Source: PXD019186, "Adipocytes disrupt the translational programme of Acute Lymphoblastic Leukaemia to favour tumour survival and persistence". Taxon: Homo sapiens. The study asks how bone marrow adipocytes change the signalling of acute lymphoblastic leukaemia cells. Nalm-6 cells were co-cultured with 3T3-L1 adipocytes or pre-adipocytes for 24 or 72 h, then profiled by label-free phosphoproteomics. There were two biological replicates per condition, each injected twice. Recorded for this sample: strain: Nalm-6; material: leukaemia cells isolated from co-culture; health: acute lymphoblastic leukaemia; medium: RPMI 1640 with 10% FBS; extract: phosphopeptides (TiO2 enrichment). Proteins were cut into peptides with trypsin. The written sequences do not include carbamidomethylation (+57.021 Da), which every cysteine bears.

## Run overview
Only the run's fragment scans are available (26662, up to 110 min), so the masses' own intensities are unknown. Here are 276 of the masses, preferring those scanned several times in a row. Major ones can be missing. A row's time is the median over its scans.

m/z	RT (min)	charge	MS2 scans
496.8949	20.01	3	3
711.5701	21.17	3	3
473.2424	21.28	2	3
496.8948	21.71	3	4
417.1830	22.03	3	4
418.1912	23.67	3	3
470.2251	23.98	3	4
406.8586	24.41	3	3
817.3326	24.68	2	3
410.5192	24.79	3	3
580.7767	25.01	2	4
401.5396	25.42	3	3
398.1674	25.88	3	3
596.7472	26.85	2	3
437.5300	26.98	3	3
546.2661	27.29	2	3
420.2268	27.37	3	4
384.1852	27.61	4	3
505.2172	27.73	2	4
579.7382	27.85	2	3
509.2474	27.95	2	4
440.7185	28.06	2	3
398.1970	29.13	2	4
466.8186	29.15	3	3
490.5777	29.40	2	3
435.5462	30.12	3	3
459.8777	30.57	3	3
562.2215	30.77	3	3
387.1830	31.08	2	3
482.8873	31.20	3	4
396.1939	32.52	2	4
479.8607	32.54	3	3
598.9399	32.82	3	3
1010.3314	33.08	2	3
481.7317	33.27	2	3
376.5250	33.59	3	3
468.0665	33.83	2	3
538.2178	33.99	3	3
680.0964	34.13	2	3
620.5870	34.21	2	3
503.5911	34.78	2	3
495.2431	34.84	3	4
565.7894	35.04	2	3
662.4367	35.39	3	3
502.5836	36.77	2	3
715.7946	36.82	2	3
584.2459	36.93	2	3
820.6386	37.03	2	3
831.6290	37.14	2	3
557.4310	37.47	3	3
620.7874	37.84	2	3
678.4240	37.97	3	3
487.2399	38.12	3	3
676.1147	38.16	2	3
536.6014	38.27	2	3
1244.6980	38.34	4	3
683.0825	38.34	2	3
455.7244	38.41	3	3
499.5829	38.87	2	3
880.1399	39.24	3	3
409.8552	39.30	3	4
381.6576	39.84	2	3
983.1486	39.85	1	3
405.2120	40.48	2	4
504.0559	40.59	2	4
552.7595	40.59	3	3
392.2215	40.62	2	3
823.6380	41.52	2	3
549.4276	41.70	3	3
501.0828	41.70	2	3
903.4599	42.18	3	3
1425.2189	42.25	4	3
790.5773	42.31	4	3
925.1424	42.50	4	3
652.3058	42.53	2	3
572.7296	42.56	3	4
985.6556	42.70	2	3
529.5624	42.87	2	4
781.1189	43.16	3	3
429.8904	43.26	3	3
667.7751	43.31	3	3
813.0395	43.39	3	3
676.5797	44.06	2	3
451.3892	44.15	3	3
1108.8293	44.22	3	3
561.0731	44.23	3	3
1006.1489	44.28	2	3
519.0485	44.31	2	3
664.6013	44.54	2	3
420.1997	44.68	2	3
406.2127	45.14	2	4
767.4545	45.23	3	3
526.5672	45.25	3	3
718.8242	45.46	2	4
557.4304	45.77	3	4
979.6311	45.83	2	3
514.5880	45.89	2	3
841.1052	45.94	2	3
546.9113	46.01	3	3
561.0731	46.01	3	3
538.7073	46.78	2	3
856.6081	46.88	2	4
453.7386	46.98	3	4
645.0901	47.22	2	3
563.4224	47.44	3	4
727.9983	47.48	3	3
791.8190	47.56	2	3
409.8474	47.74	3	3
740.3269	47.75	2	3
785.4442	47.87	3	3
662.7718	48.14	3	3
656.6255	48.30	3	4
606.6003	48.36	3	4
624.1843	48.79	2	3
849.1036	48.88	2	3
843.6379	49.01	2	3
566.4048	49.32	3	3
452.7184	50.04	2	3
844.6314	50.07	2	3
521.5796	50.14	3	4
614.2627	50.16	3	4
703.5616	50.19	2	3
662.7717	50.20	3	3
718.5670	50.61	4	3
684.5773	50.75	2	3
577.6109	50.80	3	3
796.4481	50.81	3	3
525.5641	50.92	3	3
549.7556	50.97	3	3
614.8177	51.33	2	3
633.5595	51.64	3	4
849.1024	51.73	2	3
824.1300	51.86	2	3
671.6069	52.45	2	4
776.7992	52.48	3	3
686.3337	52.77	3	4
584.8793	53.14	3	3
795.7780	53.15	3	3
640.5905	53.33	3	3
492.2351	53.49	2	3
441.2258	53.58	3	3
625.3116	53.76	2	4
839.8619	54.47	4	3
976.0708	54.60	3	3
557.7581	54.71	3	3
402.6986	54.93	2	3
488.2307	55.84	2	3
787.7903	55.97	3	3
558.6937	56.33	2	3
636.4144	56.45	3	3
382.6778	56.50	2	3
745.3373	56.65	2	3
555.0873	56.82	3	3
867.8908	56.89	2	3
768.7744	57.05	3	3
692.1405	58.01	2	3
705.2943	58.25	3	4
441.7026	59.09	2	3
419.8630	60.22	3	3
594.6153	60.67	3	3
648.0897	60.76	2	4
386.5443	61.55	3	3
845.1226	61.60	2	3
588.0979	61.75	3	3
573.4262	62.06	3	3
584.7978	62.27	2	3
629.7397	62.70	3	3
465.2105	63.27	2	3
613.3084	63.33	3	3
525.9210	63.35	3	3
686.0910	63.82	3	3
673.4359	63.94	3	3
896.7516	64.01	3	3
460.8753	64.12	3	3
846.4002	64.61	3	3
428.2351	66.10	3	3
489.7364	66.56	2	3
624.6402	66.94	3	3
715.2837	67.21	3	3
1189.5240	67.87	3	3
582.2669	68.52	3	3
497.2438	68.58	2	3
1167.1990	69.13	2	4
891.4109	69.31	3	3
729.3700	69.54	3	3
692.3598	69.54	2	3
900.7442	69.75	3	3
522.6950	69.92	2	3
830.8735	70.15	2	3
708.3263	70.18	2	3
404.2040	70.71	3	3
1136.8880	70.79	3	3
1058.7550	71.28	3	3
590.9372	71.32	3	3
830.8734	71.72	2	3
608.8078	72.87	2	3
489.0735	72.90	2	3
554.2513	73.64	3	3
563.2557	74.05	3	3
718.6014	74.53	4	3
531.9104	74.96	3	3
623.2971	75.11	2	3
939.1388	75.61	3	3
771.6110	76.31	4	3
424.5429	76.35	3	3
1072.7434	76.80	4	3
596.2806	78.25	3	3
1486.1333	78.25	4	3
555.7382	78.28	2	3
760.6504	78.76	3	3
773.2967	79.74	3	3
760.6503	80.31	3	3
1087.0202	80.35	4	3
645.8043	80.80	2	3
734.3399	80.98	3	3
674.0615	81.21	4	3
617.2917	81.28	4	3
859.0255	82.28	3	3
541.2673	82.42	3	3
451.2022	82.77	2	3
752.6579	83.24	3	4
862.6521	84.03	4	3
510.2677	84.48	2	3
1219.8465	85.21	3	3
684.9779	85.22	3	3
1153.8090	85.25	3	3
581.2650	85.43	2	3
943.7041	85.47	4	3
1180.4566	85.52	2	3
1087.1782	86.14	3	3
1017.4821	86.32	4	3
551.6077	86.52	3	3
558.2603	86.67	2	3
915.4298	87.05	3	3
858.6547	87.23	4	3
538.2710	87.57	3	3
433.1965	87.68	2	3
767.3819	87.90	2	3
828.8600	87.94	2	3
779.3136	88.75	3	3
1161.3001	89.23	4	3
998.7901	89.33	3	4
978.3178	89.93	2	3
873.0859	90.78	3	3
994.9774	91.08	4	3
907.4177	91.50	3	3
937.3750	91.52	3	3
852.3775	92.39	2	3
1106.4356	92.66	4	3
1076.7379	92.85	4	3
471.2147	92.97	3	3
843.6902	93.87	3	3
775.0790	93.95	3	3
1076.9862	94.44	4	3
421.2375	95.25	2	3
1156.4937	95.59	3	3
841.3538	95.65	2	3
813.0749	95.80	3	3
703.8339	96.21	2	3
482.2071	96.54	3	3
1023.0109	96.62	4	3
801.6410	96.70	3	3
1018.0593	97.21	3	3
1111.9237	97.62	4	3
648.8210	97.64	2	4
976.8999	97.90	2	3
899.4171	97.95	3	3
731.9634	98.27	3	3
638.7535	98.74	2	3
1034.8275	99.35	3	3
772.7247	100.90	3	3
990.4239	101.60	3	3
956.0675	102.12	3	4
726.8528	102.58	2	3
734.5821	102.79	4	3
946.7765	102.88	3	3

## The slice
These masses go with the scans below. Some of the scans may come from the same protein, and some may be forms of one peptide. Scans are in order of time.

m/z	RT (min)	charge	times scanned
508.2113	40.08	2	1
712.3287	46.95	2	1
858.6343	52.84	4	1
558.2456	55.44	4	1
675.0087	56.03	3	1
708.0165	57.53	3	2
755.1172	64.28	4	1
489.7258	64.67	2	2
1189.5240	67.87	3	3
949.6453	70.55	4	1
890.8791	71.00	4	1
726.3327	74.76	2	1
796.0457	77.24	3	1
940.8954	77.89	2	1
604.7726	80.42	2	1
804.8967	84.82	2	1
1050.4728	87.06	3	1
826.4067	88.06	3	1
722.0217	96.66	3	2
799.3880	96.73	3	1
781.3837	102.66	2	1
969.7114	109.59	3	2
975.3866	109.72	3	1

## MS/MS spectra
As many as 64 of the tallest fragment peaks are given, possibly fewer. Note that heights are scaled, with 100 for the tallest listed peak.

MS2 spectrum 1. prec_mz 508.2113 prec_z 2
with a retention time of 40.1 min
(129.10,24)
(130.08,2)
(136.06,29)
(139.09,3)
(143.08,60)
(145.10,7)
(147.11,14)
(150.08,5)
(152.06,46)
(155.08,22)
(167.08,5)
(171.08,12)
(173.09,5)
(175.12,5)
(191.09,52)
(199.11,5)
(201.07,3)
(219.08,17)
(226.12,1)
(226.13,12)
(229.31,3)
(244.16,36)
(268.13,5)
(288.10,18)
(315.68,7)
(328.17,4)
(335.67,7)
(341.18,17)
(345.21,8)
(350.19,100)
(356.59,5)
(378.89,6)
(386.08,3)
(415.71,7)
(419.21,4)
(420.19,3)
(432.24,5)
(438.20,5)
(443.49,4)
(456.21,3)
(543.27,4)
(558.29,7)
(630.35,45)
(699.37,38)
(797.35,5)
Proposed sequence: SMS[Phospho]PTSTPK
Confidence in the match: 0.99
Source protein: Pre-mRNA cleavage complex 2 protein Pcf11 (PCF11, O94913)
Fragment ions:
(129.10,24) [y1-18]
(130.08,2) [?]
(136.06,29) [?]
(139.09,3) [?]
(143.08,60) [?]
(145.10,7) [?]
(147.11,14) [y1]
(150.08,5) [?]
(152.06,46) [?]
(155.08,22) [?]
(167.08,5) [?]
(171.08,12) [?]
(173.09,5) [?]
(175.12,5) [?]
(191.09,52) [a2]
(199.11,5) [int(PT)]
(201.07,3) [b2-18]
(219.08,17) [b2]
(226.12,1) [?]
(226.13,12) [?]
(229.31,3) [?]
(244.16,36) [y2]
(268.13,5) [?]
(288.10,18) [b3-98]
(315.68,7) [y6(2+)]
(328.17,4) [?]
(335.67,7) [?]
(341.18,17) [?]
(345.21,8) [y3]
(350.19,100) [y7-98(2+)]
(356.59,5) [?]
(378.89,6) [?]
(386.08,3) [b3]
(415.71,7) [y8-98(2+)]
(419.21,4) [?]
(420.19,3) [?]
(432.24,5) [y4]
(438.20,5) [?]
(443.49,4) [?]
(456.21,3) [?]
(543.27,4) [?]
(558.29,7) [?]
(630.35,45) [y6]
(699.37,38) [y7-98]
(797.35,5) [y7]

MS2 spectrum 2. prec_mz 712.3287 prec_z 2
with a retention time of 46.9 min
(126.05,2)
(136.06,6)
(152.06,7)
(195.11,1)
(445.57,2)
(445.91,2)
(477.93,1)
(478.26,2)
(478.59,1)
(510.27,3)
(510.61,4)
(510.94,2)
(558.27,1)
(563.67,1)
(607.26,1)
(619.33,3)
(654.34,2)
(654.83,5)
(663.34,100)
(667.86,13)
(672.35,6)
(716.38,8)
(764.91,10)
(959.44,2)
Proposed sequence: IPRPS[Phospho]VSQGCSR
Confidence in the match: 0.40
Lower-ranked matches: IPRPSVS[Phospho]QGCSR, probability 0.35; IPRPSVSQGCS[Phospho]R, probability 0.10
The doubt is over which residue is modified.
Source protein: CLIP-associating protein 2 (CLASP2, O75122)
Fragment ions for the first candidate:
(126.05,2) [?]
(136.06,6) [?]
(152.06,7) [?]
(195.11,1) [?]
(445.57,2) [?]
(445.91,2) [?]
(477.93,1) [?]
(478.26,2) [?]
(478.59,1) [?]
(510.27,3) [?]
(510.61,4) [?]
(510.94,2) [?]
(558.27,1) [y10-98(2+)]
(563.67,1) [?]
(607.26,1) [y5]
(619.33,3) [?]
(654.34,2) [?]
(654.83,5) [?]
(663.34,100) [precursor-98(2+)]
(667.86,13) [?]
(672.35,6) [?]
(716.38,8) [?]
(764.91,10) [?]
(959.44,2) [y9-98]

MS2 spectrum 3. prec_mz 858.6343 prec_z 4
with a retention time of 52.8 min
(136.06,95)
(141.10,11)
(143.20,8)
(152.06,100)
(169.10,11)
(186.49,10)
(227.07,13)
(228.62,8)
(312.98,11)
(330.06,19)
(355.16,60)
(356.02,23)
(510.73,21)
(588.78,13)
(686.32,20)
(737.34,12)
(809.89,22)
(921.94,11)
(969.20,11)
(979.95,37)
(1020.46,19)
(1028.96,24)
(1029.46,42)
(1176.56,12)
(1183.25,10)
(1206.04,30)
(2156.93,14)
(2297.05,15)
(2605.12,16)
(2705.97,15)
Proposed sequence: RAGSSASS[Phospho]PPSASSSPHPSAAVPAADPADSASGSSNK selected as M+1
Confidence in the match: 0.30
Lower-ranked matches: RAGSSASSPPSASSS[Phospho]PHPSAAVPAADPADSASGSSNK selected as M+1, probability 0.10; RAGSSAS[Phospho]SPPSASSSPHPSAAVPAADPADSASGSSNK selected as M+1, probability 0.05
The doubt is over which residue is modified.
Source protein: Terminal nucleotidyltransferase 4B (TENT4B, Q8NDF8), if the peptide is right
Fragment ions for the first candidate:
(136.06,95) [?]
(141.10,11) [?]
(143.20,8) [?]
(152.06,100) [?]
(169.10,11) [?]
(186.49,10) [?]
(227.07,13) [?]
(228.62,8) [?]
(312.98,11) [?]
(330.06,19) [?]
(355.16,60) [int(PAAD)]
(356.02,23) [?]
(510.73,21) [y11(2+)]
(588.78,13) [?]
(686.32,20) [?]
(737.34,12) [y8]
(809.89,22) [?]
(921.94,11) [?]
(969.20,11) [?]
(979.95,37) [?]
(1020.46,19) [y11]
(1028.96,24) [b22(2+)]
(1029.46,42) [b22(2+) M+1]
(1176.56,12) [?]
(1183.25,10) [?]
(1206.04,30) [b26(2+)]
(2156.93,14) [?]
(2297.05,15) [?]
(2605.12,16) [?]
(2705.97,15) [?]

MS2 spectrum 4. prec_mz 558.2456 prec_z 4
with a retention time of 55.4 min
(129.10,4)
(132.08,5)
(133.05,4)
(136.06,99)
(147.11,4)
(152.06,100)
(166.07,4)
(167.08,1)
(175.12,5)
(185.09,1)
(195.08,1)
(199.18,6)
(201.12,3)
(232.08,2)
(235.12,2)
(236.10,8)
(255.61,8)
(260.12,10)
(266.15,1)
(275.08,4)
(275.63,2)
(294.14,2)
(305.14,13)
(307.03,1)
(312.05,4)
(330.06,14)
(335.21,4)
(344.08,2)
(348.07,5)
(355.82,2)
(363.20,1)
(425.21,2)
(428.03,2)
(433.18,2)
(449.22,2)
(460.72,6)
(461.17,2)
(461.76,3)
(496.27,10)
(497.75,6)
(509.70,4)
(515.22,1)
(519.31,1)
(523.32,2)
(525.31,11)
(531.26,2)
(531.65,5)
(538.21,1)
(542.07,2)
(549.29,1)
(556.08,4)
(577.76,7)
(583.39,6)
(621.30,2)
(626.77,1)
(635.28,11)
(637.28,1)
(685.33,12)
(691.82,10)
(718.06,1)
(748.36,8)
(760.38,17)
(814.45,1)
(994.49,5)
Proposed sequence: NCPS[Phospho]PVLIDCPHPNCNKK
Confidence in the match: 0.99
Source protein: Zinc finger protein 609 (ZNF609, O15014)
Fragment ions:
(129.10,4) [y1-18]
(132.08,5) [?]
(133.05,4) [?]
(136.06,99) [?]
(147.11,4) [y1]
(152.06,100) [?]
(166.07,4) [?]
(167.08,1) [?]
(175.12,5) [?]
(185.09,1) [?]
(195.08,1) [?]
(199.18,6) [?]
(201.12,3) [?]
(232.08,2) [?]
(235.12,2) [?]
(236.10,8) [?]
(255.61,8) [?]
(260.12,10) [?]
(266.15,1) [?]
(275.08,4) [b2]
(275.63,2) [?]
(294.14,2) [?]
(305.14,13) [?]
(307.03,1) [?]
(312.05,4) [?]
(330.06,14) [?]
(335.21,4) [?]
(344.08,2) [?]
(348.07,5) [?]
(355.82,2) [?]
(363.20,1) [?]
(425.21,2) [?]
(428.03,2) [?]
(433.18,2) [?]
(449.22,2) [y7(2+)]
(460.72,6) [?]
(461.17,2) [?]
(461.76,3) [?]
(496.27,10) [?]
(497.75,6) [y8(2+)]
(509.70,4) [?]
(515.22,1) [?]
(519.31,1) [?]
(523.32,2) [?]
(525.31,11) [?]
(531.26,2) [?]
(531.65,5) [?]
(538.21,1) [b5-98]
(542.07,2) [?]
(549.29,1) [y4]
(556.08,4) [?]
(577.76,7) [y9(2+)]
(583.39,6) [?]
(621.30,2) [?]
(626.77,1) [y10-17(2+)]
(635.28,11) [y10(2+)]
(637.28,1) [b6-98]
(685.33,12) [?]
(691.82,10) [y11(2+)]
(718.06,1) [?]
(748.36,8) [y12(2+)]
(760.38,17) [y6]
(814.45,1) [?]
(994.49,5) [y8]

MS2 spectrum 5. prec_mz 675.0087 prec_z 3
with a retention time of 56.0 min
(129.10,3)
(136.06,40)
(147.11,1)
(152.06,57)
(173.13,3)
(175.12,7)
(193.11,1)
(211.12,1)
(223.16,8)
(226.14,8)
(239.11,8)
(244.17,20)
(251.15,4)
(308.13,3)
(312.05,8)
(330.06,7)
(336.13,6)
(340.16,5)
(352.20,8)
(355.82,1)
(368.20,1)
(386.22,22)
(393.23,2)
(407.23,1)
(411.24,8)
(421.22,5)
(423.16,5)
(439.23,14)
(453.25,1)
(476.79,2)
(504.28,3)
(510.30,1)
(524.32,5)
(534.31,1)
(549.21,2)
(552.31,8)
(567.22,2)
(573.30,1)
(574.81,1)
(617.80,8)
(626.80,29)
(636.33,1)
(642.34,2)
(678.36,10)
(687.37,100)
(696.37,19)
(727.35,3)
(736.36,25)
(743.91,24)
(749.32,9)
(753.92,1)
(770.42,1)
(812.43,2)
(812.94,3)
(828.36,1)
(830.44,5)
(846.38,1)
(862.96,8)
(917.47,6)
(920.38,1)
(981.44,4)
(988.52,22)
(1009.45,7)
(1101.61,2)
Proposed sequence: VTTHIPQTPVRPET[Phospho]PNR
Confidence in the match: 0.60
Lower-ranked matches: VTTHIPQT[Phospho]PVRPETPNR, probability 0.35
The doubt is over which residue is modified.
Source protein: Transcription initiation factor TFIID subunit 3 (TAF3, Q5VWG9)
Fragment ions for the first candidate:
(129.10,3) [?]
(136.06,40) [?]
(147.11,1) [?]
(152.06,57) [?]
(173.13,3) [a2]
(175.12,7) [y1]
(193.11,1) [?]
(211.12,1) [?]
(223.16,8) [?]
(226.14,8) [?]
(239.11,8) [?]
(244.17,20) [?]
(251.15,4) [?]
(308.13,3) [?]
(312.05,8) [?]
(330.06,7) [?]
(336.13,6) [?]
(340.16,5) [int(TTH)]
(352.20,8) [int(THI)]
(355.82,1) [?]
(368.20,1) [?]
(386.22,22) [y3]
(393.23,2) [?]
(407.23,1) [?]
(411.24,8) [a4]
(421.22,5) [b4-18]
(423.16,5) [?]
(439.23,14) [b4]
(453.25,1) [int(TTHI)]
(476.79,2) [?]
(504.28,3) [?]
(510.30,1) [?]
(524.32,5) [a5]
(534.31,1) [?]
(549.21,2) [?]
(552.31,8) [b5]
(567.22,2) [?]
(573.30,1) [?]
(574.81,1) [y10-98(2+)]
(617.80,8) [?]
(626.80,29) [?]
(636.33,1) [?]
(642.34,2) [precursor-98(3+)]
(678.36,10) [?]
(687.37,100) [y12-98(2+)]
(696.37,19) [?]
(727.35,3) [y12-18(2+)]
(736.36,25) [y12(2+)]
(743.91,24) [y13-98(2+)]
(749.32,9) [?]
(753.92,1) [?]
(770.42,1) [b14-98(2+)]
(812.43,2) [y14-98(2+)]
(812.94,3) [y14-98(2+) M+1]
(828.36,1) [?]
(830.44,5) [?]
(846.38,1) [?]
(862.96,8) [y15-98(2+)]
(917.47,6) [?]
(920.38,1) [?]
(981.44,4) [?]
(988.52,22) [?]
(1009.45,7) [?]
(1101.61,2) [?]

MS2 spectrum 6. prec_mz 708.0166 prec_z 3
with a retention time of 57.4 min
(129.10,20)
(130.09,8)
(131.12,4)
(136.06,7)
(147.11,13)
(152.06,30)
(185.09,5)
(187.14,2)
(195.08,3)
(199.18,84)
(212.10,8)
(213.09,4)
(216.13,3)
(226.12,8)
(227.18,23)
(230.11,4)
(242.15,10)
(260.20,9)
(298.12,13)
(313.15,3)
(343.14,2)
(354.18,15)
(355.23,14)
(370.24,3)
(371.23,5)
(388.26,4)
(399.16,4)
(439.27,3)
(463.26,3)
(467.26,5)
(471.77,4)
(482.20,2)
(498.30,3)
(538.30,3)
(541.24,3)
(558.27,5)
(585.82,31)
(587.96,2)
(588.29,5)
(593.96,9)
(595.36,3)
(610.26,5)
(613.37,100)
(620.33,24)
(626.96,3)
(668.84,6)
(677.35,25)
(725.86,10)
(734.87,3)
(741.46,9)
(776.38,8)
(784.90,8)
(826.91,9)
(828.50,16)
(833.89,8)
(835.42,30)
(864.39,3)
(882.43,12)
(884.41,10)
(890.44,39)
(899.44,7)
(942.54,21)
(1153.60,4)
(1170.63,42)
Proposed sequence: LLQTTNNS[Phospho]PMNSKPQQIK
Confidence in the match: 0.99
Source protein: GTP-binding protein 1 (GTPBP1, O00178)
Fragment ions:
(129.10,20) [y1-18]
(130.09,8) [y1-17]
(131.12,4) [?]
(136.06,7) [?]
(147.11,13) [y1]
(152.06,30) [?]
(185.09,5) [?]
(187.14,2) [?]
(195.08,3) [?]
(199.18,84) [a2]
(212.10,8) [int(QT-18)]
(213.09,4) [?]
(216.13,3) [int(SK)]
(226.12,8) [int(PQ)]
(227.18,23) [b2]
(230.11,4) [int(QT)]
(242.15,10) [int(LQ)]
(260.20,9) [y2]
(298.12,13) [?]
(313.15,3) [?]
(343.14,2) [int(PMN)]
(354.18,15) [int(PQQ)]
(355.23,14) [b3]
(370.24,3) [y3-18]
(371.23,5) [?]
(388.26,4) [y3]
(399.16,4) [?]
(439.27,3) [?]
(463.26,3) [y8-17(2+)]
(467.26,5) [int(PQQI)]
(471.77,4) [y8(2+)]
(482.20,2) [?]
(498.30,3) [?]
(538.30,3) [?]
(541.24,3) [?]
(558.27,5) [int(PMNSK)]
(585.82,31) [y10(2+)]
(587.96,2) [?]
(588.29,5) [?]
(593.96,9) [?]
(595.36,3) [?]
(610.26,5) [?]
(613.37,100) [y5]
(620.33,24) [y11-98(2+)]
(626.96,3) [?]
(668.84,6) [?]
(677.35,25) [y12-98(2+)]
(725.86,10) [?]
(734.87,3) [?]
(741.46,9) [y6]
(776.38,8) [?]
(784.90,8) [y14-98(2+)]
(826.91,9) [?]
(828.50,16) [y7]
(833.89,8) [y14(2+)]
(835.42,30) [y15-98(2+)]
(864.39,3) [?]
(882.43,12) [?]
(884.41,10) [y15(2+)]
(890.44,39) [?]
(899.44,7) [y16-98(2+)]
(942.54,21) [y8]
(1153.60,4) [y10-17]
(1170.63,42) [y10]

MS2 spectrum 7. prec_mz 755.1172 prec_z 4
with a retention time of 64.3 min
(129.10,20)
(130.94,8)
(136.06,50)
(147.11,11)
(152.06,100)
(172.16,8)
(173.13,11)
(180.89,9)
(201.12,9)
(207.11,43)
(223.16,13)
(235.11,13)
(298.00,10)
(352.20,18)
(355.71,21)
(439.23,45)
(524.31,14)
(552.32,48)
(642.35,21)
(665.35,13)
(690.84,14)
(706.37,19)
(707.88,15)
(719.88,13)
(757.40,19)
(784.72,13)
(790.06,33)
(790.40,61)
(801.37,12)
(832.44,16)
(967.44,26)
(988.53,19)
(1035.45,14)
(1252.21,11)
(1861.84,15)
Proposed sequence: VTTHIPQT[Phospho]PVRPETPNRT[Phospho]PSATLSEK
Confidence in the match: 0.30
Lower-ranked matches: VTTHIPQTPVRPET[Phospho]PNRT[Phospho]PSATLSEK, probability 0.15; VTTHIPQT[Phospho]PVRPET[Phospho]PNRTPSATLSEK, probability 0.10
The doubt is over which residue is modified.
Source protein: Transcription initiation factor TFIID subunit 3 (TAF3, Q5VWG9), if the peptide is right
Fragment ions for the first candidate:
(129.10,20) [y1-18]
(130.94,8) [?]
(136.06,50) [?]
(147.11,11) [y1]
(152.06,100) [?]
(172.16,8) [?]
(173.13,11) [a2]
(180.89,9) [?]
(201.12,9) [b2]
(207.11,43) [?]
(223.16,13) [?]
(235.11,13) [?]
(298.00,10) [?]
(352.20,18) [?]
(355.71,21) [?]
(439.23,45) [b4]
(524.31,14) [a5]
(552.32,48) [b5]
(642.35,21) [?]
(665.35,13) [?]
(690.84,14) [?]
(706.37,19) [?]
(707.88,15) [?]
(719.88,13) [?]
(757.40,19) [?]
(784.72,13) [?]
(790.06,33) [?]
(790.40,61) [?]
(801.37,12) [?]
(832.44,16) [y8]
(967.44,26) [?]
(988.53,19) [?]
(1035.45,14) [?]
(1252.21,11) [?]
(1861.84,15) [?]

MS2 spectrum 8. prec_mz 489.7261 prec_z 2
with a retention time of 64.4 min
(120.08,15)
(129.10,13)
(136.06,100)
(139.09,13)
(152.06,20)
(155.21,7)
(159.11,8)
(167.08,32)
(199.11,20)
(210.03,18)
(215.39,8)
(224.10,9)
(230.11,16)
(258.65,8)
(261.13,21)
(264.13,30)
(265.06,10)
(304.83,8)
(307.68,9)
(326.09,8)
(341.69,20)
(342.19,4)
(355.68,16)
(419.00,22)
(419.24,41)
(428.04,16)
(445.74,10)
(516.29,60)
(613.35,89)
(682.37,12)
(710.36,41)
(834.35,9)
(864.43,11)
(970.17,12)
Proposed sequence: TPS[Phospho]PPPFR
Confidence in the match: 0.98
Source protein: Arginine/serine-rich coiled-coil protein 2 (RSRC2, Q7L4I2)
Fragment ions:
(120.08,15) [Imm-F]
(129.10,13) [?]
(136.06,100) [?]
(139.09,13) [?]
(152.06,20) [?]
(155.21,7) [?]
(159.11,8) [?]
(167.08,32) [?]
(199.11,20) [b2]
(210.03,18) [?]
(215.39,8) [?]
(224.10,9) [?]
(230.11,16) [?]
(258.65,8) [y4(2+)]
(261.13,21) [?]
(264.13,30) [?]
(265.06,10) [?]
(304.83,8) [?]
(307.68,9) [?]
(326.09,8) [?]
(341.69,20) [y6-98(2+)]
(342.19,4) [?]
(355.68,16) [?]
(419.00,22) [?]
(419.24,41) [y3]
(428.04,16) [?]
(445.74,10) [?]
(516.29,60) [y4]
(613.35,89) [y5]
(682.37,12) [y6-98]
(710.36,41) [?]
(834.35,9) [?]
(864.43,11) [?]
(970.17,12) [?]

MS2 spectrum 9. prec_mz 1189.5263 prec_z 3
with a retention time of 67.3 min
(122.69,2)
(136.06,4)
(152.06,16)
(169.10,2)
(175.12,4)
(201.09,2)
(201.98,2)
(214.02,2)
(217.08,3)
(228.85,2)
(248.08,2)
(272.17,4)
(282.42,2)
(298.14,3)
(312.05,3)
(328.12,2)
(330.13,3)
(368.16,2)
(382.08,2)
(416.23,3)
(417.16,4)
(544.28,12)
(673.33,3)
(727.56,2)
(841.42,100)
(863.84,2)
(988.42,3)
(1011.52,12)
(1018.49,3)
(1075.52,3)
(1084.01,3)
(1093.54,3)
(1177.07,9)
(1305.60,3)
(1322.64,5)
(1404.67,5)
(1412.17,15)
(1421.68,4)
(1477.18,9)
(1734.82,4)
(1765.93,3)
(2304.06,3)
Proposed sequence: VSEEAESQQQWDTSKGEQVS[Phospho]QNGLPAEQGSPR
Confidence in the match: 0.80
Source protein: Spectrin beta chain, non-erythrocytic 1 (SPTBN1, Q01082), if the peptide is right
Fragment ions:
(122.69,2) [?]
(136.06,4) [?]
(152.06,16) [?]
(169.10,2) [b2-18]
(175.12,4) [y1]
(201.09,2) [int(EA)]
(201.98,2) [?]
(214.02,2) [?]
(217.08,3) [int(SE)]
(228.85,2) [?]
(248.08,2) [?]
(272.17,4) [y2]
(282.42,2) [?]
(298.14,3) [b3-18]
(312.05,3) [?]
(328.12,2) [?]
(330.13,3) [int(EEA)]
(368.16,2) [?]
(382.08,2) [?]
(416.23,3) [y4]
(417.16,4) [int(SEEA)]
(544.28,12) [y5]
(673.33,3) [y6]
(727.56,2) [?]
(841.42,100) [y8]
(863.84,2) [?]
(988.42,3) [b9]
(1011.52,12) [y10]
(1018.49,3) [?]
(1075.52,3) [?]
(1084.01,3) [?]
(1093.54,3) [?]
(1177.07,9) [y22-98(2+)]
(1305.60,3) [?]
(1322.64,5) [y13-98]
(1404.67,5) [?]
(1412.17,15) [?]
(1421.68,4) [?]
(1477.18,9) [y27-98(2+)]
(1734.82,4) [?]
(1765.93,3) [?]
(2304.06,3) [?]

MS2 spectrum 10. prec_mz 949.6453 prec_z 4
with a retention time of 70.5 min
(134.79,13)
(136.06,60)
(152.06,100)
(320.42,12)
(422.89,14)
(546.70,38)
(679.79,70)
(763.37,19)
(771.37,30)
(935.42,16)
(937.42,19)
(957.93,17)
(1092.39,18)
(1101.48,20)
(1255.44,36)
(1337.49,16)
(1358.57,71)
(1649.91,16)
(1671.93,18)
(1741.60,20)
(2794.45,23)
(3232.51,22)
Proposed sequence: RRS[Phospho]S[Phospho]SDTAAYPAGTTAVGTPGN[Deamidated]GTPCSQDTSFSSSR
Confidence in the match: 0.50
Source protein: Histone-lysine N-methyltransferase SETD1A (SETD1A, O15047), if the peptide is right
Fragment ions:
(134.79,13) [?]
(136.06,60) [?]
(152.06,100) [?]
(320.42,12) [?]
(422.89,14) [?]
(546.70,38) [b9(2+)]
(679.79,70) [y12(2+)]
(763.37,19) [?]
(771.37,30) [y7]
(935.42,16) [?]
(937.42,19) [?]
(957.93,17) [?]
(1092.39,18) [b9]
(1101.48,20) [y10]
(1255.44,36) [b10]
(1337.49,16) [?]
(1358.57,71) [y12]
(1649.91,16) [?]
(1671.93,18) [?]
(1741.60,20) [?]
(2794.45,23) [?]
(3232.51,22) [?]

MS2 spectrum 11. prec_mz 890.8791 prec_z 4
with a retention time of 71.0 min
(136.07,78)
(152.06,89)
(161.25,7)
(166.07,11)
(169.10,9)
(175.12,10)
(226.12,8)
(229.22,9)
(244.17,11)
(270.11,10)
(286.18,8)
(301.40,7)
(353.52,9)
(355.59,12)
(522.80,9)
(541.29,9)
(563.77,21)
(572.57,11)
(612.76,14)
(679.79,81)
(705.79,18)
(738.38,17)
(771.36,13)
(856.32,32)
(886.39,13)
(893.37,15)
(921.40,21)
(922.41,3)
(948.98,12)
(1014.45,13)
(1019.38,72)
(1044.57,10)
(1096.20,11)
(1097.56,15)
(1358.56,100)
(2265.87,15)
Proposed sequence: RS[Phospho]SSDTAAYPAGTTAVGTPGN[Deamidated]GTPCSQDTSFSSSR selected as M+1
Confidence in the match: 0.60
Source protein: Histone-lysine N-methyltransferase SETD1A (SETD1A, O15047), if the peptide is right
Fragment ions:
(136.07,78) [?]
(152.06,89) [?]
(161.25,7) [?]
(166.07,11) [?]
(169.10,9) [int(PA)]
(175.12,10) [y1]
(226.12,8) [int(PAG)]
(229.22,9) [?]
(244.17,11) [?]
(270.11,10) [int(PGN[Deamidated])]
(286.18,8) [?]
(301.40,7) [?]
(353.52,9) [?]
(355.59,12) [?]
(522.80,9) [?]
(541.29,9) [?]
(563.77,21) [?]
(572.57,11) [?]
(612.76,14) [?]
(679.79,81) [y12(2+)]
(705.79,18) [?]
(738.38,17) [?]
(771.36,13) [y7]
(856.32,32) [b8]
(886.39,13) [y8]
(893.37,15) [y17(2+)]
(921.40,21) [b9-98]
(922.41,3) [?]
(948.98,12) [?]
(1014.45,13) [y9]
(1019.38,72) [b9]
(1044.57,10) [?]
(1096.20,11) [?]
(1097.56,15) [?]
(1358.56,100) [y12]
(2265.87,15) [?]

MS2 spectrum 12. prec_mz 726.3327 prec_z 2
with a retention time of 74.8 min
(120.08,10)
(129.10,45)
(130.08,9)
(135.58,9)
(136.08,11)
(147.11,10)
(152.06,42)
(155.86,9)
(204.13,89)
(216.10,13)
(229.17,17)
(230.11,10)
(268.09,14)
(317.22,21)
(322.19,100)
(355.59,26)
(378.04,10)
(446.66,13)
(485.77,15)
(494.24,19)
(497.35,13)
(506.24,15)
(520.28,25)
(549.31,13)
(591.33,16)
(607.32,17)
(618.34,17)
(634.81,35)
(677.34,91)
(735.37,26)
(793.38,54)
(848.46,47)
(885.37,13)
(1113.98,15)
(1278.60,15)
Proposed sequence: IS[Phospho]DAHLADTMIGK
Confidence in the match: 0.99
Source protein: Spindlin-1 (SPIN1, Q9Y657)
Fragment ions:
(120.08,10) [?]
(129.10,45) [y1-18]
(130.08,9) [y1-17]
(135.58,9) [?]
(136.08,11) [?]
(147.11,10) [y1]
(152.06,42) [?]
(155.86,9) [?]
(204.13,89) [y2]
(216.10,13) [?]
(229.17,17) [?]
(230.11,10) [?]
(268.09,14) [?]
(317.22,21) [y3]
(322.19,100) [int(AHL)]
(355.59,26) [?]
(378.04,10) [?]
(446.66,13) [?]
(485.77,15) [?]
(494.24,19) [?]
(497.35,13) [?]
(506.24,15) [b5-98]
(520.28,25) [?]
(549.31,13) [y5]
(591.33,16) [?]
(607.32,17) [?]
(618.34,17) [?]
(634.81,35) [?]
(677.34,91) [precursor-98(2+)]
(735.37,26) [y7]
(793.38,54) [?]
(848.46,47) [y8]
(885.37,13) [?]
(1113.98,15) [?]
(1278.60,15) [?]

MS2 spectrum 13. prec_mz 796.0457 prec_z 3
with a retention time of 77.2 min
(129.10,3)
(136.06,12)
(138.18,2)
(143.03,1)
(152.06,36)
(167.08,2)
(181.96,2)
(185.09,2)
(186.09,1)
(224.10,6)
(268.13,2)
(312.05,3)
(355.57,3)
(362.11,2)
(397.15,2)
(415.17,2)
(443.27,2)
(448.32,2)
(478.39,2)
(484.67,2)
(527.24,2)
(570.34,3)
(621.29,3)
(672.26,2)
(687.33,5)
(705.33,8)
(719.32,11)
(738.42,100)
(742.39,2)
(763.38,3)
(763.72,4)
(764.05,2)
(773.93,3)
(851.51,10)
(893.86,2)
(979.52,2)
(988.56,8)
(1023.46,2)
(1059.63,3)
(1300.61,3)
Proposed sequence: S[Phospho]PTM[Oxidation]EQAVQTASAHLPAPAAVGR
Confidence in the match: 0.50
Lower-ranked matches: SPTM[Oxidation]EQAVQTAS[Phospho]AHLPAPAAVGR, probability 0.15; SPT[Phospho]M[Oxidation]EQAVQTASAHLPAPAAVGR, probability 0.15; SPTM[Oxidation]EQAVQT[Phospho]ASAHLPAPAAVGR, probability 0.10
The doubt is over which residue is modified.
Source protein: Protein LSM14 homolog A (LSM14A, Q8ND56)
Fragment ions for the first candidate:
(129.10,3) [?]
(136.06,12) [?]
(138.18,2) [?]
(143.03,1) [?]
(152.06,36) [?]
(167.08,2) [b2-98]
(181.96,2) [?]
(185.09,2) [?]
(186.09,1) [?]
(224.10,6) [?]
(268.13,2) [b3-98]
(312.05,3) [?]
(355.57,3) [?]
(362.11,2) [?]
(397.15,2) [?]
(415.17,2) [b4-98]
(443.27,2) [?]
(448.32,2) [?]
(478.39,2) [?]
(484.67,2) [?]
(527.24,2) [?]
(570.34,3) [y6]
(621.29,3) [?]
(672.26,2) [b6-98]
(687.33,5) [?]
(705.33,8) [?]
(719.32,11) [b14-98(2+)]
(738.42,100) [y8]
(742.39,2) [?]
(763.38,3) [precursor-98(3+)]
(763.72,4) [?]
(764.05,2) [?]
(773.93,3) [?]
(851.51,10) [y9]
(893.86,2) [?]
(979.52,2) [?]
(988.56,8) [y10]
(1023.46,2) [?]
(1059.63,3) [?]
(1300.61,3) [?]

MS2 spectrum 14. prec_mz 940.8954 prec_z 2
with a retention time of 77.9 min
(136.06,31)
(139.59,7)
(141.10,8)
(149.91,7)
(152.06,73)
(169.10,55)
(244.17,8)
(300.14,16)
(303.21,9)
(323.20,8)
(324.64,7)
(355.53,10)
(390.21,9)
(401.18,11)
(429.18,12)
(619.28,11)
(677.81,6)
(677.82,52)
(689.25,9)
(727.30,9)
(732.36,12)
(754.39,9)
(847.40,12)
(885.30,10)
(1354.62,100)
Proposed sequence: PAMEPGNGS[Phospho]LDLGGDSAGR
Confidence in the match: 0.90
Source protein: Heterogeneous nuclear ribonucleoprotein U (HNRNPU, Q00839)
Fragment ions:
(136.06,31) [?]
(139.59,7) [?]
(141.10,8) [a2]
(149.91,7) [?]
(152.06,73) [?]
(169.10,55) [b2]
(244.17,8) [?]
(300.14,16) [b3]
(303.21,9) [?]
(323.20,8) [?]
(324.64,7) [?]
(355.53,10) [?]
(390.21,9) [y4]
(401.18,11) [a4]
(429.18,12) [b4]
(619.28,11) [y7]
(677.81,6) [?]
(677.82,52) [y15-98(2+)]
(689.25,9) [?]
(727.30,9) [?]
(732.36,12) [y8]
(754.39,9) [?]
(847.40,12) [y9]
(885.30,10) [?]
(1354.62,100) [y15-98]

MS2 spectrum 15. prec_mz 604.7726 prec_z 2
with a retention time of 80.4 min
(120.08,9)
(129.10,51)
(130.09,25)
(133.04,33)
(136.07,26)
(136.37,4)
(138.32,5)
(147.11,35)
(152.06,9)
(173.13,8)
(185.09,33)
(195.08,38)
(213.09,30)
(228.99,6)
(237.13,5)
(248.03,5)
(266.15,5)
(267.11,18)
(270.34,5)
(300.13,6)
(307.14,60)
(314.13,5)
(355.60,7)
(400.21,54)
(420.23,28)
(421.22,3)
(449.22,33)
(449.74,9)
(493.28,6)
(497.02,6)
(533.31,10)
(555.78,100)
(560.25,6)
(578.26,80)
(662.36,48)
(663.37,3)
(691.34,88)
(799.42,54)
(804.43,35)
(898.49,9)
Proposed sequence: [Acetyl]-S[Phospho]TVHEILCK
Confidence in the match: 0.90
Lower-ranked matches: [Acetyl]-ST[Phospho]VHEILCK, probability 0.10
The doubt is over which residue is modified.
Source protein: Annexin A2 (ANXA2, P07355) (or a close relative)
Fragment ions for the first candidate:
(120.08,9) [?]
(129.10,51) [y1-18]
(130.09,25) [y1-17]
(133.04,33) [Imm-C(cam)]
(136.07,26) [?]
(136.37,4) [?]
(138.32,5) [?]
(147.11,35) [y1]
(152.06,9) [?]
(173.13,8) [?]
(185.09,33) [?]
(195.08,38) [?]
(213.09,30) [b2-98]
(228.99,6) [?]
(237.13,5) [int(VH)]
(248.03,5) [?]
(266.15,5) [?]
(267.11,18) [int(HE)]
(270.34,5) [?]
(300.13,6) [?]
(307.14,60) [y2]
(314.13,5) [?]
(355.60,7) [?]
(400.21,54) [y6(2+)]
(420.23,28) [y3]
(421.22,3) [?]
(449.22,33) [b4-98]
(449.74,9) [y7(2+)]
(493.28,6) [int(HEIL)]
(497.02,6) [?]
(533.31,10) [y4]
(555.78,100) [precursor-98(2+)]
(560.25,6) [?]
(578.26,80) [b5-98]
(662.36,48) [y5]
(663.37,3) [?]
(691.34,88) [b6-98]
(799.42,54) [y6]
(804.43,35) [b7-98]
(898.49,9) [y7]

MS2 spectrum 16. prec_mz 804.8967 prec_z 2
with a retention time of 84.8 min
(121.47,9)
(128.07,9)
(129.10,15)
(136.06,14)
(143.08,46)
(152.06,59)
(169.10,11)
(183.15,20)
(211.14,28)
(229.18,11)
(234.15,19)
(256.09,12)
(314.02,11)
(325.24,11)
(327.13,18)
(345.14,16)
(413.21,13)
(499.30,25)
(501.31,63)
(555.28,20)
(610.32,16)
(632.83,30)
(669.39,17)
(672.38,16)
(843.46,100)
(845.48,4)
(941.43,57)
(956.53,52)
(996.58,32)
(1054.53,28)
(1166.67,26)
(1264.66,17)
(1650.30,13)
Proposed sequence: AASDPLLSSVS[Phospho]PAVSK
Confidence in the match: 0.85
Source protein: Transcription factor E3 (TFE3, P19532)
Fragment ions:
(121.47,9) [?]
(128.07,9) [?]
(129.10,15) [y1-18]
(136.06,14) [?]
(143.08,46) [b2]
(152.06,59) [?]
(169.10,11) [int(PA)]
(183.15,20) [int(PL-28)]
(211.14,28) [int(PL)]
(229.18,11) [?]
(234.15,19) [y2]
(256.09,12) [?]
(314.02,11) [?]
(325.24,11) [?]
(327.13,18) [b4-18]
(345.14,16) [b4]
(413.21,13) [int(SDPL)]
(499.30,25) [?]
(501.31,63) [y5]
(555.28,20) [b6]
(610.32,16) [?]
(632.83,30) [y12(2+)]
(669.39,17) [y7-98]
(672.38,16) [?]
(843.46,100) [y9-98]
(845.48,4) [?]
(941.43,57) [y9]
(956.53,52) [y10-98]
(996.58,32) [?]
(1054.53,28) [y10]
(1166.67,26) [y12-98]
(1264.66,17) [y12]
(1650.30,13) [?]

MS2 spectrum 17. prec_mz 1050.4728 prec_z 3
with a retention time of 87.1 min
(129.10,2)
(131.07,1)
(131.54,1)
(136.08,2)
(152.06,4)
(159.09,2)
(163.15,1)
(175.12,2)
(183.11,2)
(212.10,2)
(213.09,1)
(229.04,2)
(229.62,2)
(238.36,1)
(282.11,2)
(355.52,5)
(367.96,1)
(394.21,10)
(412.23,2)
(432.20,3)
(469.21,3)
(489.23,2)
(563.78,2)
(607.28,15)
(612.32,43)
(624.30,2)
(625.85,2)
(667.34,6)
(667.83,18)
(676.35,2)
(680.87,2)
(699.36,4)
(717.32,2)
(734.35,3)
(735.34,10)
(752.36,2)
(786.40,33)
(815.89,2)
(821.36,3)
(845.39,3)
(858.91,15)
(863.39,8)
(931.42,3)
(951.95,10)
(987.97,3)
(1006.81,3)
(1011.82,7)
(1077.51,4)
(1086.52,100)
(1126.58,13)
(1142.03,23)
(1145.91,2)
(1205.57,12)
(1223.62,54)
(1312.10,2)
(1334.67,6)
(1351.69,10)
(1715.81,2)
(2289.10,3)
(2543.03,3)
Proposed sequence: QTLS[Phospho]PDQQPTAWSYDQPPKDSPLGPCR
Confidence in the match: 0.95
Source protein: Phosphatidylinositol 3,4,5-trisphosphate 5-phosphatase 1 (INPP5D, Q92835)
Fragment ions:
(129.10,2) [?]
(131.07,1) [?]
(131.54,1) [?]
(136.08,2) [Imm-Y]
(152.06,4) [?]
(159.09,2) [Imm-W]
(163.15,1) [?]
(175.12,2) [y1]
(183.11,2) [?]
(212.10,2) [b2-18]
(213.09,1) [b2-17]
(229.04,2) [?]
(229.62,2) [?]
(238.36,1) [?]
(282.11,2) [?]
(355.52,5) [?]
(367.96,1) [?]
(394.21,10) [?]
(412.23,2) [b4-98]
(432.20,3) [y3]
(469.21,3) [int(PDQQ)]
(489.23,2) [y4]
(563.78,2) [?]
(607.28,15) [?]
(612.32,43) [y11(2+)]
(624.30,2) [b6-98]
(625.85,2) [?]
(667.34,6) [y12-18(2+)]
(667.83,18) [y12-17(2+)]
(676.35,2) [y12(2+)]
(680.87,2) [?]
(699.36,4) [y6]
(717.32,2) [?]
(734.35,3) [?]
(735.34,10) [?]
(752.36,2) [b7-98]
(786.40,33) [y7]
(815.89,2) [?]
(821.36,3) [?]
(845.39,3) [?]
(858.91,15) [y15(2+)]
(863.39,8) [?]
(931.42,3) [?]
(951.95,10) [y16(2+)]
(987.97,3) [?]
(1006.81,3) [?]
(1011.82,7) [?]
(1077.51,4) [y19-18(2+)]
(1086.52,100) [y19(2+)]
(1126.58,13) [y10]
(1142.03,23) [y20-17(2+)]
(1145.91,2) [?]
(1205.57,12) [y21-18(2+)]
(1223.62,54) [y11]
(1312.10,2) [y23-17(2+)]
(1334.67,6) [y12-17]
(1351.69,10) [y12]
(1715.81,2) [?]
(2289.10,3) [?]
(2543.03,3) [?]

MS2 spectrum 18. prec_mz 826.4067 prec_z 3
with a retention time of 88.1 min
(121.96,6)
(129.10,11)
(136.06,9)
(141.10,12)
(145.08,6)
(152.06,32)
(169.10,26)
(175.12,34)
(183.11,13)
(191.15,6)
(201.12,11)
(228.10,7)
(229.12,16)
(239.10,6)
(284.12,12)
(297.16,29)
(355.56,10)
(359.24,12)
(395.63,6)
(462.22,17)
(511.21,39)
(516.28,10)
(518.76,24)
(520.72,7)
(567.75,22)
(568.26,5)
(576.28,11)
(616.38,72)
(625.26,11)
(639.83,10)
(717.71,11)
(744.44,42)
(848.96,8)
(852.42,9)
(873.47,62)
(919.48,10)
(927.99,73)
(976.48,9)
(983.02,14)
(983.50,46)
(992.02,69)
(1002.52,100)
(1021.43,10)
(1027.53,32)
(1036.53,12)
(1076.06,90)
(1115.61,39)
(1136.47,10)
Proposed sequence: LDPAQSAS[Phospho]RENLLEEQGSIALR
Confidence in the match: 0.65
Lower-ranked matches: LDPAQS[Phospho]ASRENLLEEQGSIALR, probability 0.30
The doubt is over which residue is modified.
Source protein: Spectrin alpha chain, non-erythrocytic 1 (SPTAN1, Q13813)
Fragment ions for the first candidate:
(121.96,6) [?]
(129.10,11) [?]
(136.06,9) [?]
(141.10,12) [int(PA-28)]
(145.08,6) [?]
(152.06,32) [?]
(169.10,26) [int(PA)]
(175.12,34) [y1]
(183.11,13) [?]
(191.15,6) [?]
(201.12,11) [a2]
(228.10,7) [?]
(229.12,16) [b2]
(239.10,6) [?]
(284.12,12) [int(DPA)]
(297.16,29) [int(PAQ)]
(355.56,10) [?]
(359.24,12) [y3]
(395.63,6) [?]
(462.22,17) [?]
(511.21,39) [?]
(516.28,10) [?]
(518.76,24) [?]
(520.72,7) [?]
(567.75,22) [?]
(568.26,5) [?]
(576.28,11) [b11-98(2+)]
(616.38,72) [y6]
(625.26,11) [b11(2+)]
(639.83,10) [?]
(717.71,11) [?]
(744.44,42) [y7]
(848.96,8) [y15-98(2+)]
(852.42,9) [?]
(873.47,62) [y8]
(919.48,10) [?]
(927.99,73) [y17-98(2+)]
(976.48,9) [?]
(983.02,14) [?]
(983.50,46) [?]
(992.02,69) [y18-98(2+)]
(1002.52,100) [y9]
(1021.43,10) [?]
(1027.53,32) [y19-98(2+)]
(1036.53,12) [?]
(1076.06,90) [y20-98(2+)]
(1115.61,39) [y10]
(1136.47,10) [?]

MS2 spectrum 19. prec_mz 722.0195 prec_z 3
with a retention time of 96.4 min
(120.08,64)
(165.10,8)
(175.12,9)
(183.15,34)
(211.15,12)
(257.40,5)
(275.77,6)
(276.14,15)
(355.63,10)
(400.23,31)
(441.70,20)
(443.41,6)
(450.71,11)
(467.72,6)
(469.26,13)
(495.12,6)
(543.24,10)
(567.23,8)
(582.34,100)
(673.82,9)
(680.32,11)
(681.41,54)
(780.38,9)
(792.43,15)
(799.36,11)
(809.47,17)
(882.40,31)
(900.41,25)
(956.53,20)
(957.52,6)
Proposed sequence: TPNTEQQTPLFQVIS[Phospho]PQR
Confidence in the match: 0.99
Source protein: mRNA-decapping enzyme 1B (DCP1B, Q8IZD4)
Fragment ions:
(120.08,64) [Imm-F]
(165.10,8) [?]
(175.12,9) [y1]
(183.15,34) [int(PL-28)]
(211.15,12) [int(PL)]
(257.40,5) [?]
(275.77,6) [?]
(276.14,15) [int(FQ)]
(355.63,10) [?]
(400.23,31) [y3]
(441.70,20) [?]
(443.41,6) [?]
(450.71,11) [?]
(467.72,6) [?]
(469.26,13) [y4-98]
(495.12,6) [?]
(543.24,10) [b5]
(567.23,8) [y4]
(582.34,100) [y5-98]
(673.82,9) [?]
(680.32,11) [y5]
(681.41,54) [y6-98]
(780.38,9) [?]
(792.43,15) [?]
(799.36,11) [b7]
(809.47,17) [y7-98]
(882.40,31) [b8-18]
(900.41,25) [b8]
(956.53,20) [y8-98]
(957.52,6) [?]

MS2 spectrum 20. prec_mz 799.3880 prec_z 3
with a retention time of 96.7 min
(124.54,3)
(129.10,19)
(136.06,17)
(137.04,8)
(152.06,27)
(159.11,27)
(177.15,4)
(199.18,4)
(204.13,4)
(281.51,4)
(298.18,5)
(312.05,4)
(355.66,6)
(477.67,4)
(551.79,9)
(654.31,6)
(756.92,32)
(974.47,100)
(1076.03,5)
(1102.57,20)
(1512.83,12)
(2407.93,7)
Proposed sequence: SVSTDNLS[Phospho]PSLLKPFQEGPSGR
Confidence in the match: 0.25
Lower-ranked matches: S[Phospho]VSTDNLSPSLLKPFQEGPSGR, probability 0.15; SVS[Phospho]TDNLSPSLLKPFQEGPSGR, probability 0.10; SVST[Phospho]DNLSPSLLKPFQEGPSGR, probability 0.05
The doubt is over which residue is modified.
Source protein: Rho GTPase-activating protein 9 (ARHGAP9, Q9BRR9), if the peptide is right
Fragment ions for the first candidate:
(124.54,3) [?]
(129.10,19) [?]
(136.06,17) [?]
(137.04,8) [?]
(152.06,27) [?]
(159.11,27) [a2]
(177.15,4) [?]
(199.18,4) [?]
(204.13,4) [?]
(281.51,4) [?]
(298.18,5) [int(PSL)]
(312.05,4) [?]
(355.66,6) [?]
(477.67,4) [?]
(551.79,9) [y10(2+)]
(654.31,6) [?]
(756.92,32) [y14(2+)]
(974.47,100) [y9]
(1076.03,5) [?]
(1102.57,20) [y10]
(1512.83,12) [y14]
(2407.93,7) [?]

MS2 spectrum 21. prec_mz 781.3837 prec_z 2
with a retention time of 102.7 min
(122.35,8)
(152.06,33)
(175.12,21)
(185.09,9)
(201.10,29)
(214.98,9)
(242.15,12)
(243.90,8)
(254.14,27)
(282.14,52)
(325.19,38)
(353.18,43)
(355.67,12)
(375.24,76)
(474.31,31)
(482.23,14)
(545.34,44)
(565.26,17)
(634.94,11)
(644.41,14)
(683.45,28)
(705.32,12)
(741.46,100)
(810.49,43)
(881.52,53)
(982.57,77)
Proposed sequence: [Gln->pyro-Glu]-QGLAETAS[Phospho]PVAVSLR
Confidence in the match: 0.99
Source protein: Pericentriolar material 1 protein (PCM1, Q15154)
Fragment ions:
(122.35,8) [?]
(152.06,33) [?]
(175.12,21) [y1]
(185.09,9) [?]
(201.10,29) [?]
(214.98,9) [?]
(242.15,12) [int(GLA)]
(243.90,8) [?]
(254.14,27) [?]
(282.14,52) [b3]
(325.19,38) [a4]
(353.18,43) [b4]
(355.67,12) [?]
(375.24,76) [y3]
(474.31,31) [y4]
(482.23,14) [b5]
(545.34,44) [y5]
(565.26,17) [b6-18]
(634.94,11) [?]
(644.41,14) [y6]
(683.45,28) [?]
(705.32,12) [?]
(741.46,100) [y7]
(810.49,43) [y8-98]
(881.52,53) [y9-98]
(982.57,77) [y10-98]

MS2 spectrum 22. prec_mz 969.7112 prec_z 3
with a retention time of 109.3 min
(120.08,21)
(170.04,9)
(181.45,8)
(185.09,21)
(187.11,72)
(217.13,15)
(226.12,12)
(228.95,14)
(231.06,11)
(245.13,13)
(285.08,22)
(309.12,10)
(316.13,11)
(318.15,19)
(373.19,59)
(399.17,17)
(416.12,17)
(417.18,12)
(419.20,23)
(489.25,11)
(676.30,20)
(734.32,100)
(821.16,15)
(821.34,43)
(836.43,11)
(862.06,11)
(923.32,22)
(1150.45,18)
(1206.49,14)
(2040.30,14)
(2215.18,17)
Proposed sequence: DDGEMGGNFLNPFQSESYSPSMTMS[Phospho]V
Confidence in the match: 0.90
Source protein: Single-stranded DNA-binding protein 2 (SSBP2, P81877)
Fragment ions:
(120.08,21) [Imm-F]
(170.04,9) [?]
(181.45,8) [?]
(185.09,21) [int(SP)]
(187.11,72) [y2-98]
(217.13,15) [int(PF-28)]
(226.12,12) [?]
(228.95,14) [?]
(231.06,11) [b2]
(245.13,13) [int(PF)]
(285.08,22) [y2]
(309.12,10) [?]
(316.13,11) [int(PSM)]
(318.15,19) [y3-98]
(373.19,59) [int(PFQ)]
(399.17,17) [?]
(416.12,17) [y3]
(417.18,12) [int(PSMT)]
(419.20,23) [y4-98]
(489.25,11) [?]
(676.30,20) [int(PFQSES)]
(734.32,100) [y7-98]
(821.16,15) [?]
(821.34,43) [y8-98]
(836.43,11) [?]
(862.06,11) [?]
(923.32,22) [b9]
(1150.45,18) [b11]
(1206.49,14) [?]
(2040.30,14) [?]
(2215.18,17) [?]

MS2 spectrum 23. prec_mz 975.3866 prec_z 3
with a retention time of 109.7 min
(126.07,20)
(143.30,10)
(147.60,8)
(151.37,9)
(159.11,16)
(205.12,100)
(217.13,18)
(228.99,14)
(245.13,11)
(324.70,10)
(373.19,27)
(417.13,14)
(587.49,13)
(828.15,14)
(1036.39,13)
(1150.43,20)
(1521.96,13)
Proposed sequence: DDGEMGGNFLNPFQSESYS[Phospho]PSM[Oxidation]TMSV selected as M+1
Confidence in the match: 0.25
Lower-ranked matches: DDGEMGGNFLNPFQSESYSPS[Phospho]M[Oxidation]TMSV selected as M+1, probability 0.05
The doubt is over which residue is modified.
Source protein: Single-stranded DNA-binding protein 2 (SSBP2, P81877), if the peptide is right
Fragment ions for the first candidate:
(126.07,20) [?]
(143.30,10) [?]
(147.60,8) [?]
(151.37,9) [?]
(159.11,16) [?]
(205.12,100) [y2]
(217.13,18) [int(PF-28)]
(228.99,14) [?]
(245.13,11) [int(PF)]
(324.70,10) [?]
(373.19,27) [int(PFQ)]
(417.13,14) [b4]
(587.49,13) [?]
(828.15,14) [?]
(1036.39,13) [b10]
(1150.43,20) [b11]
(1521.96,13) [?]

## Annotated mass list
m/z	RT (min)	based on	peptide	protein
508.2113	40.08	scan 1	SMS[Phospho]PTSTPK	PCF11
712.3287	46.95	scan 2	IPRPS[Phospho]VSQGCSR (site uncertain)	CLASP2
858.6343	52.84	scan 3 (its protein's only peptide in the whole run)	RAGSSASS[Phospho]PPSASSSPHPSAAVPAADPADSASGSSNK selected as M+1 (only a guess)	TENT4B, if the peptide is right (rests on one peptide)
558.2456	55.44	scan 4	NCPS[Phospho]PVLIDCPHPNCNKK	ZNF609
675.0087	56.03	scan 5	VTTHIPQTPVRPET[Phospho]PNR (site uncertain)	TAF3
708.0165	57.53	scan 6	LLQTTNNS[Phospho]PMNSKPQQIK	GTPBP1
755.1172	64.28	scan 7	VTTHIPQT[Phospho]PVRPETPNRT[Phospho]PSATLSEK (only a guess)	TAF3, if the peptide is right
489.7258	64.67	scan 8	TPS[Phospho]PPPFR	RSRC2
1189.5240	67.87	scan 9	VSEEAESQQQWDTSKGEQVS[Phospho]QNGLPAEQGSPR (uncertain)	SPTBN1, if the peptide is right
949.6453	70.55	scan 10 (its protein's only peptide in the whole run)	RRS[Phospho]S[Phospho]SDTAAYPAGTTAVGTPGN[Deamidated]GTPCSQDTSFSSSR (uncertain)	SETD1A, if the peptide is right (rests on one peptide)
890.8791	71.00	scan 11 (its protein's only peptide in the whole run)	RS[Phospho]SSDTAAYPAGTTAVGTPGN[Deamidated]GTPCSQDTSFSSSR selected as M+1 (uncertain)	SETD1A, if the peptide is right (rests on one peptide)
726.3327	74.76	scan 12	IS[Phospho]DAHLADTMIGK	SPIN1
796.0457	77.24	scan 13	S[Phospho]PTM[Oxidation]EQAVQTASAHLPAPAAVGR (site uncertain)	LSM14A
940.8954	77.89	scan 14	PAMEPGNGS[Phospho]LDLGGDSAGR	HNRNPU
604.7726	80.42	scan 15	[Acetyl]-S[Phospho]TVHEILCK (site uncertain)	ANXA2 (or a close relative)
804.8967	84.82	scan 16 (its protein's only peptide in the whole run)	AASDPLLSSVS[Phospho]PAVSK	TFE3 (rests on one peptide)
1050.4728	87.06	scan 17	QTLS[Phospho]PDQQPTAWSYDQPPKDSPLGPCR	INPP5D
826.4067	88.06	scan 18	LDPAQSAS[Phospho]RENLLEEQGSIALR (site uncertain)	SPTAN1
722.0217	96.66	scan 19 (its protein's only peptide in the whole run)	TPNTEQQTPLFQVIS[Phospho]PQR	DCP1B (rests on one peptide)
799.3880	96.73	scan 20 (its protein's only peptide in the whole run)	SVSTDNLS[Phospho]PSLLKPFQEGPSGR (only a guess)	ARHGAP9, if the peptide is right (rests on one peptide)
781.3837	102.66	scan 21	[Gln->pyro-Glu]-QGLAETAS[Phospho]PVAVSLR	PCM1
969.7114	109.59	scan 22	DDGEMGGNFLNPFQSESYSPSMTMS[Phospho]V	SSBP2
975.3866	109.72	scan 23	DDGEMGGNFLNPFQSESYS[Phospho]PSM[Oxidation]TMSV selected as M+1 (only a guess)	SSBP2, if the peptide is right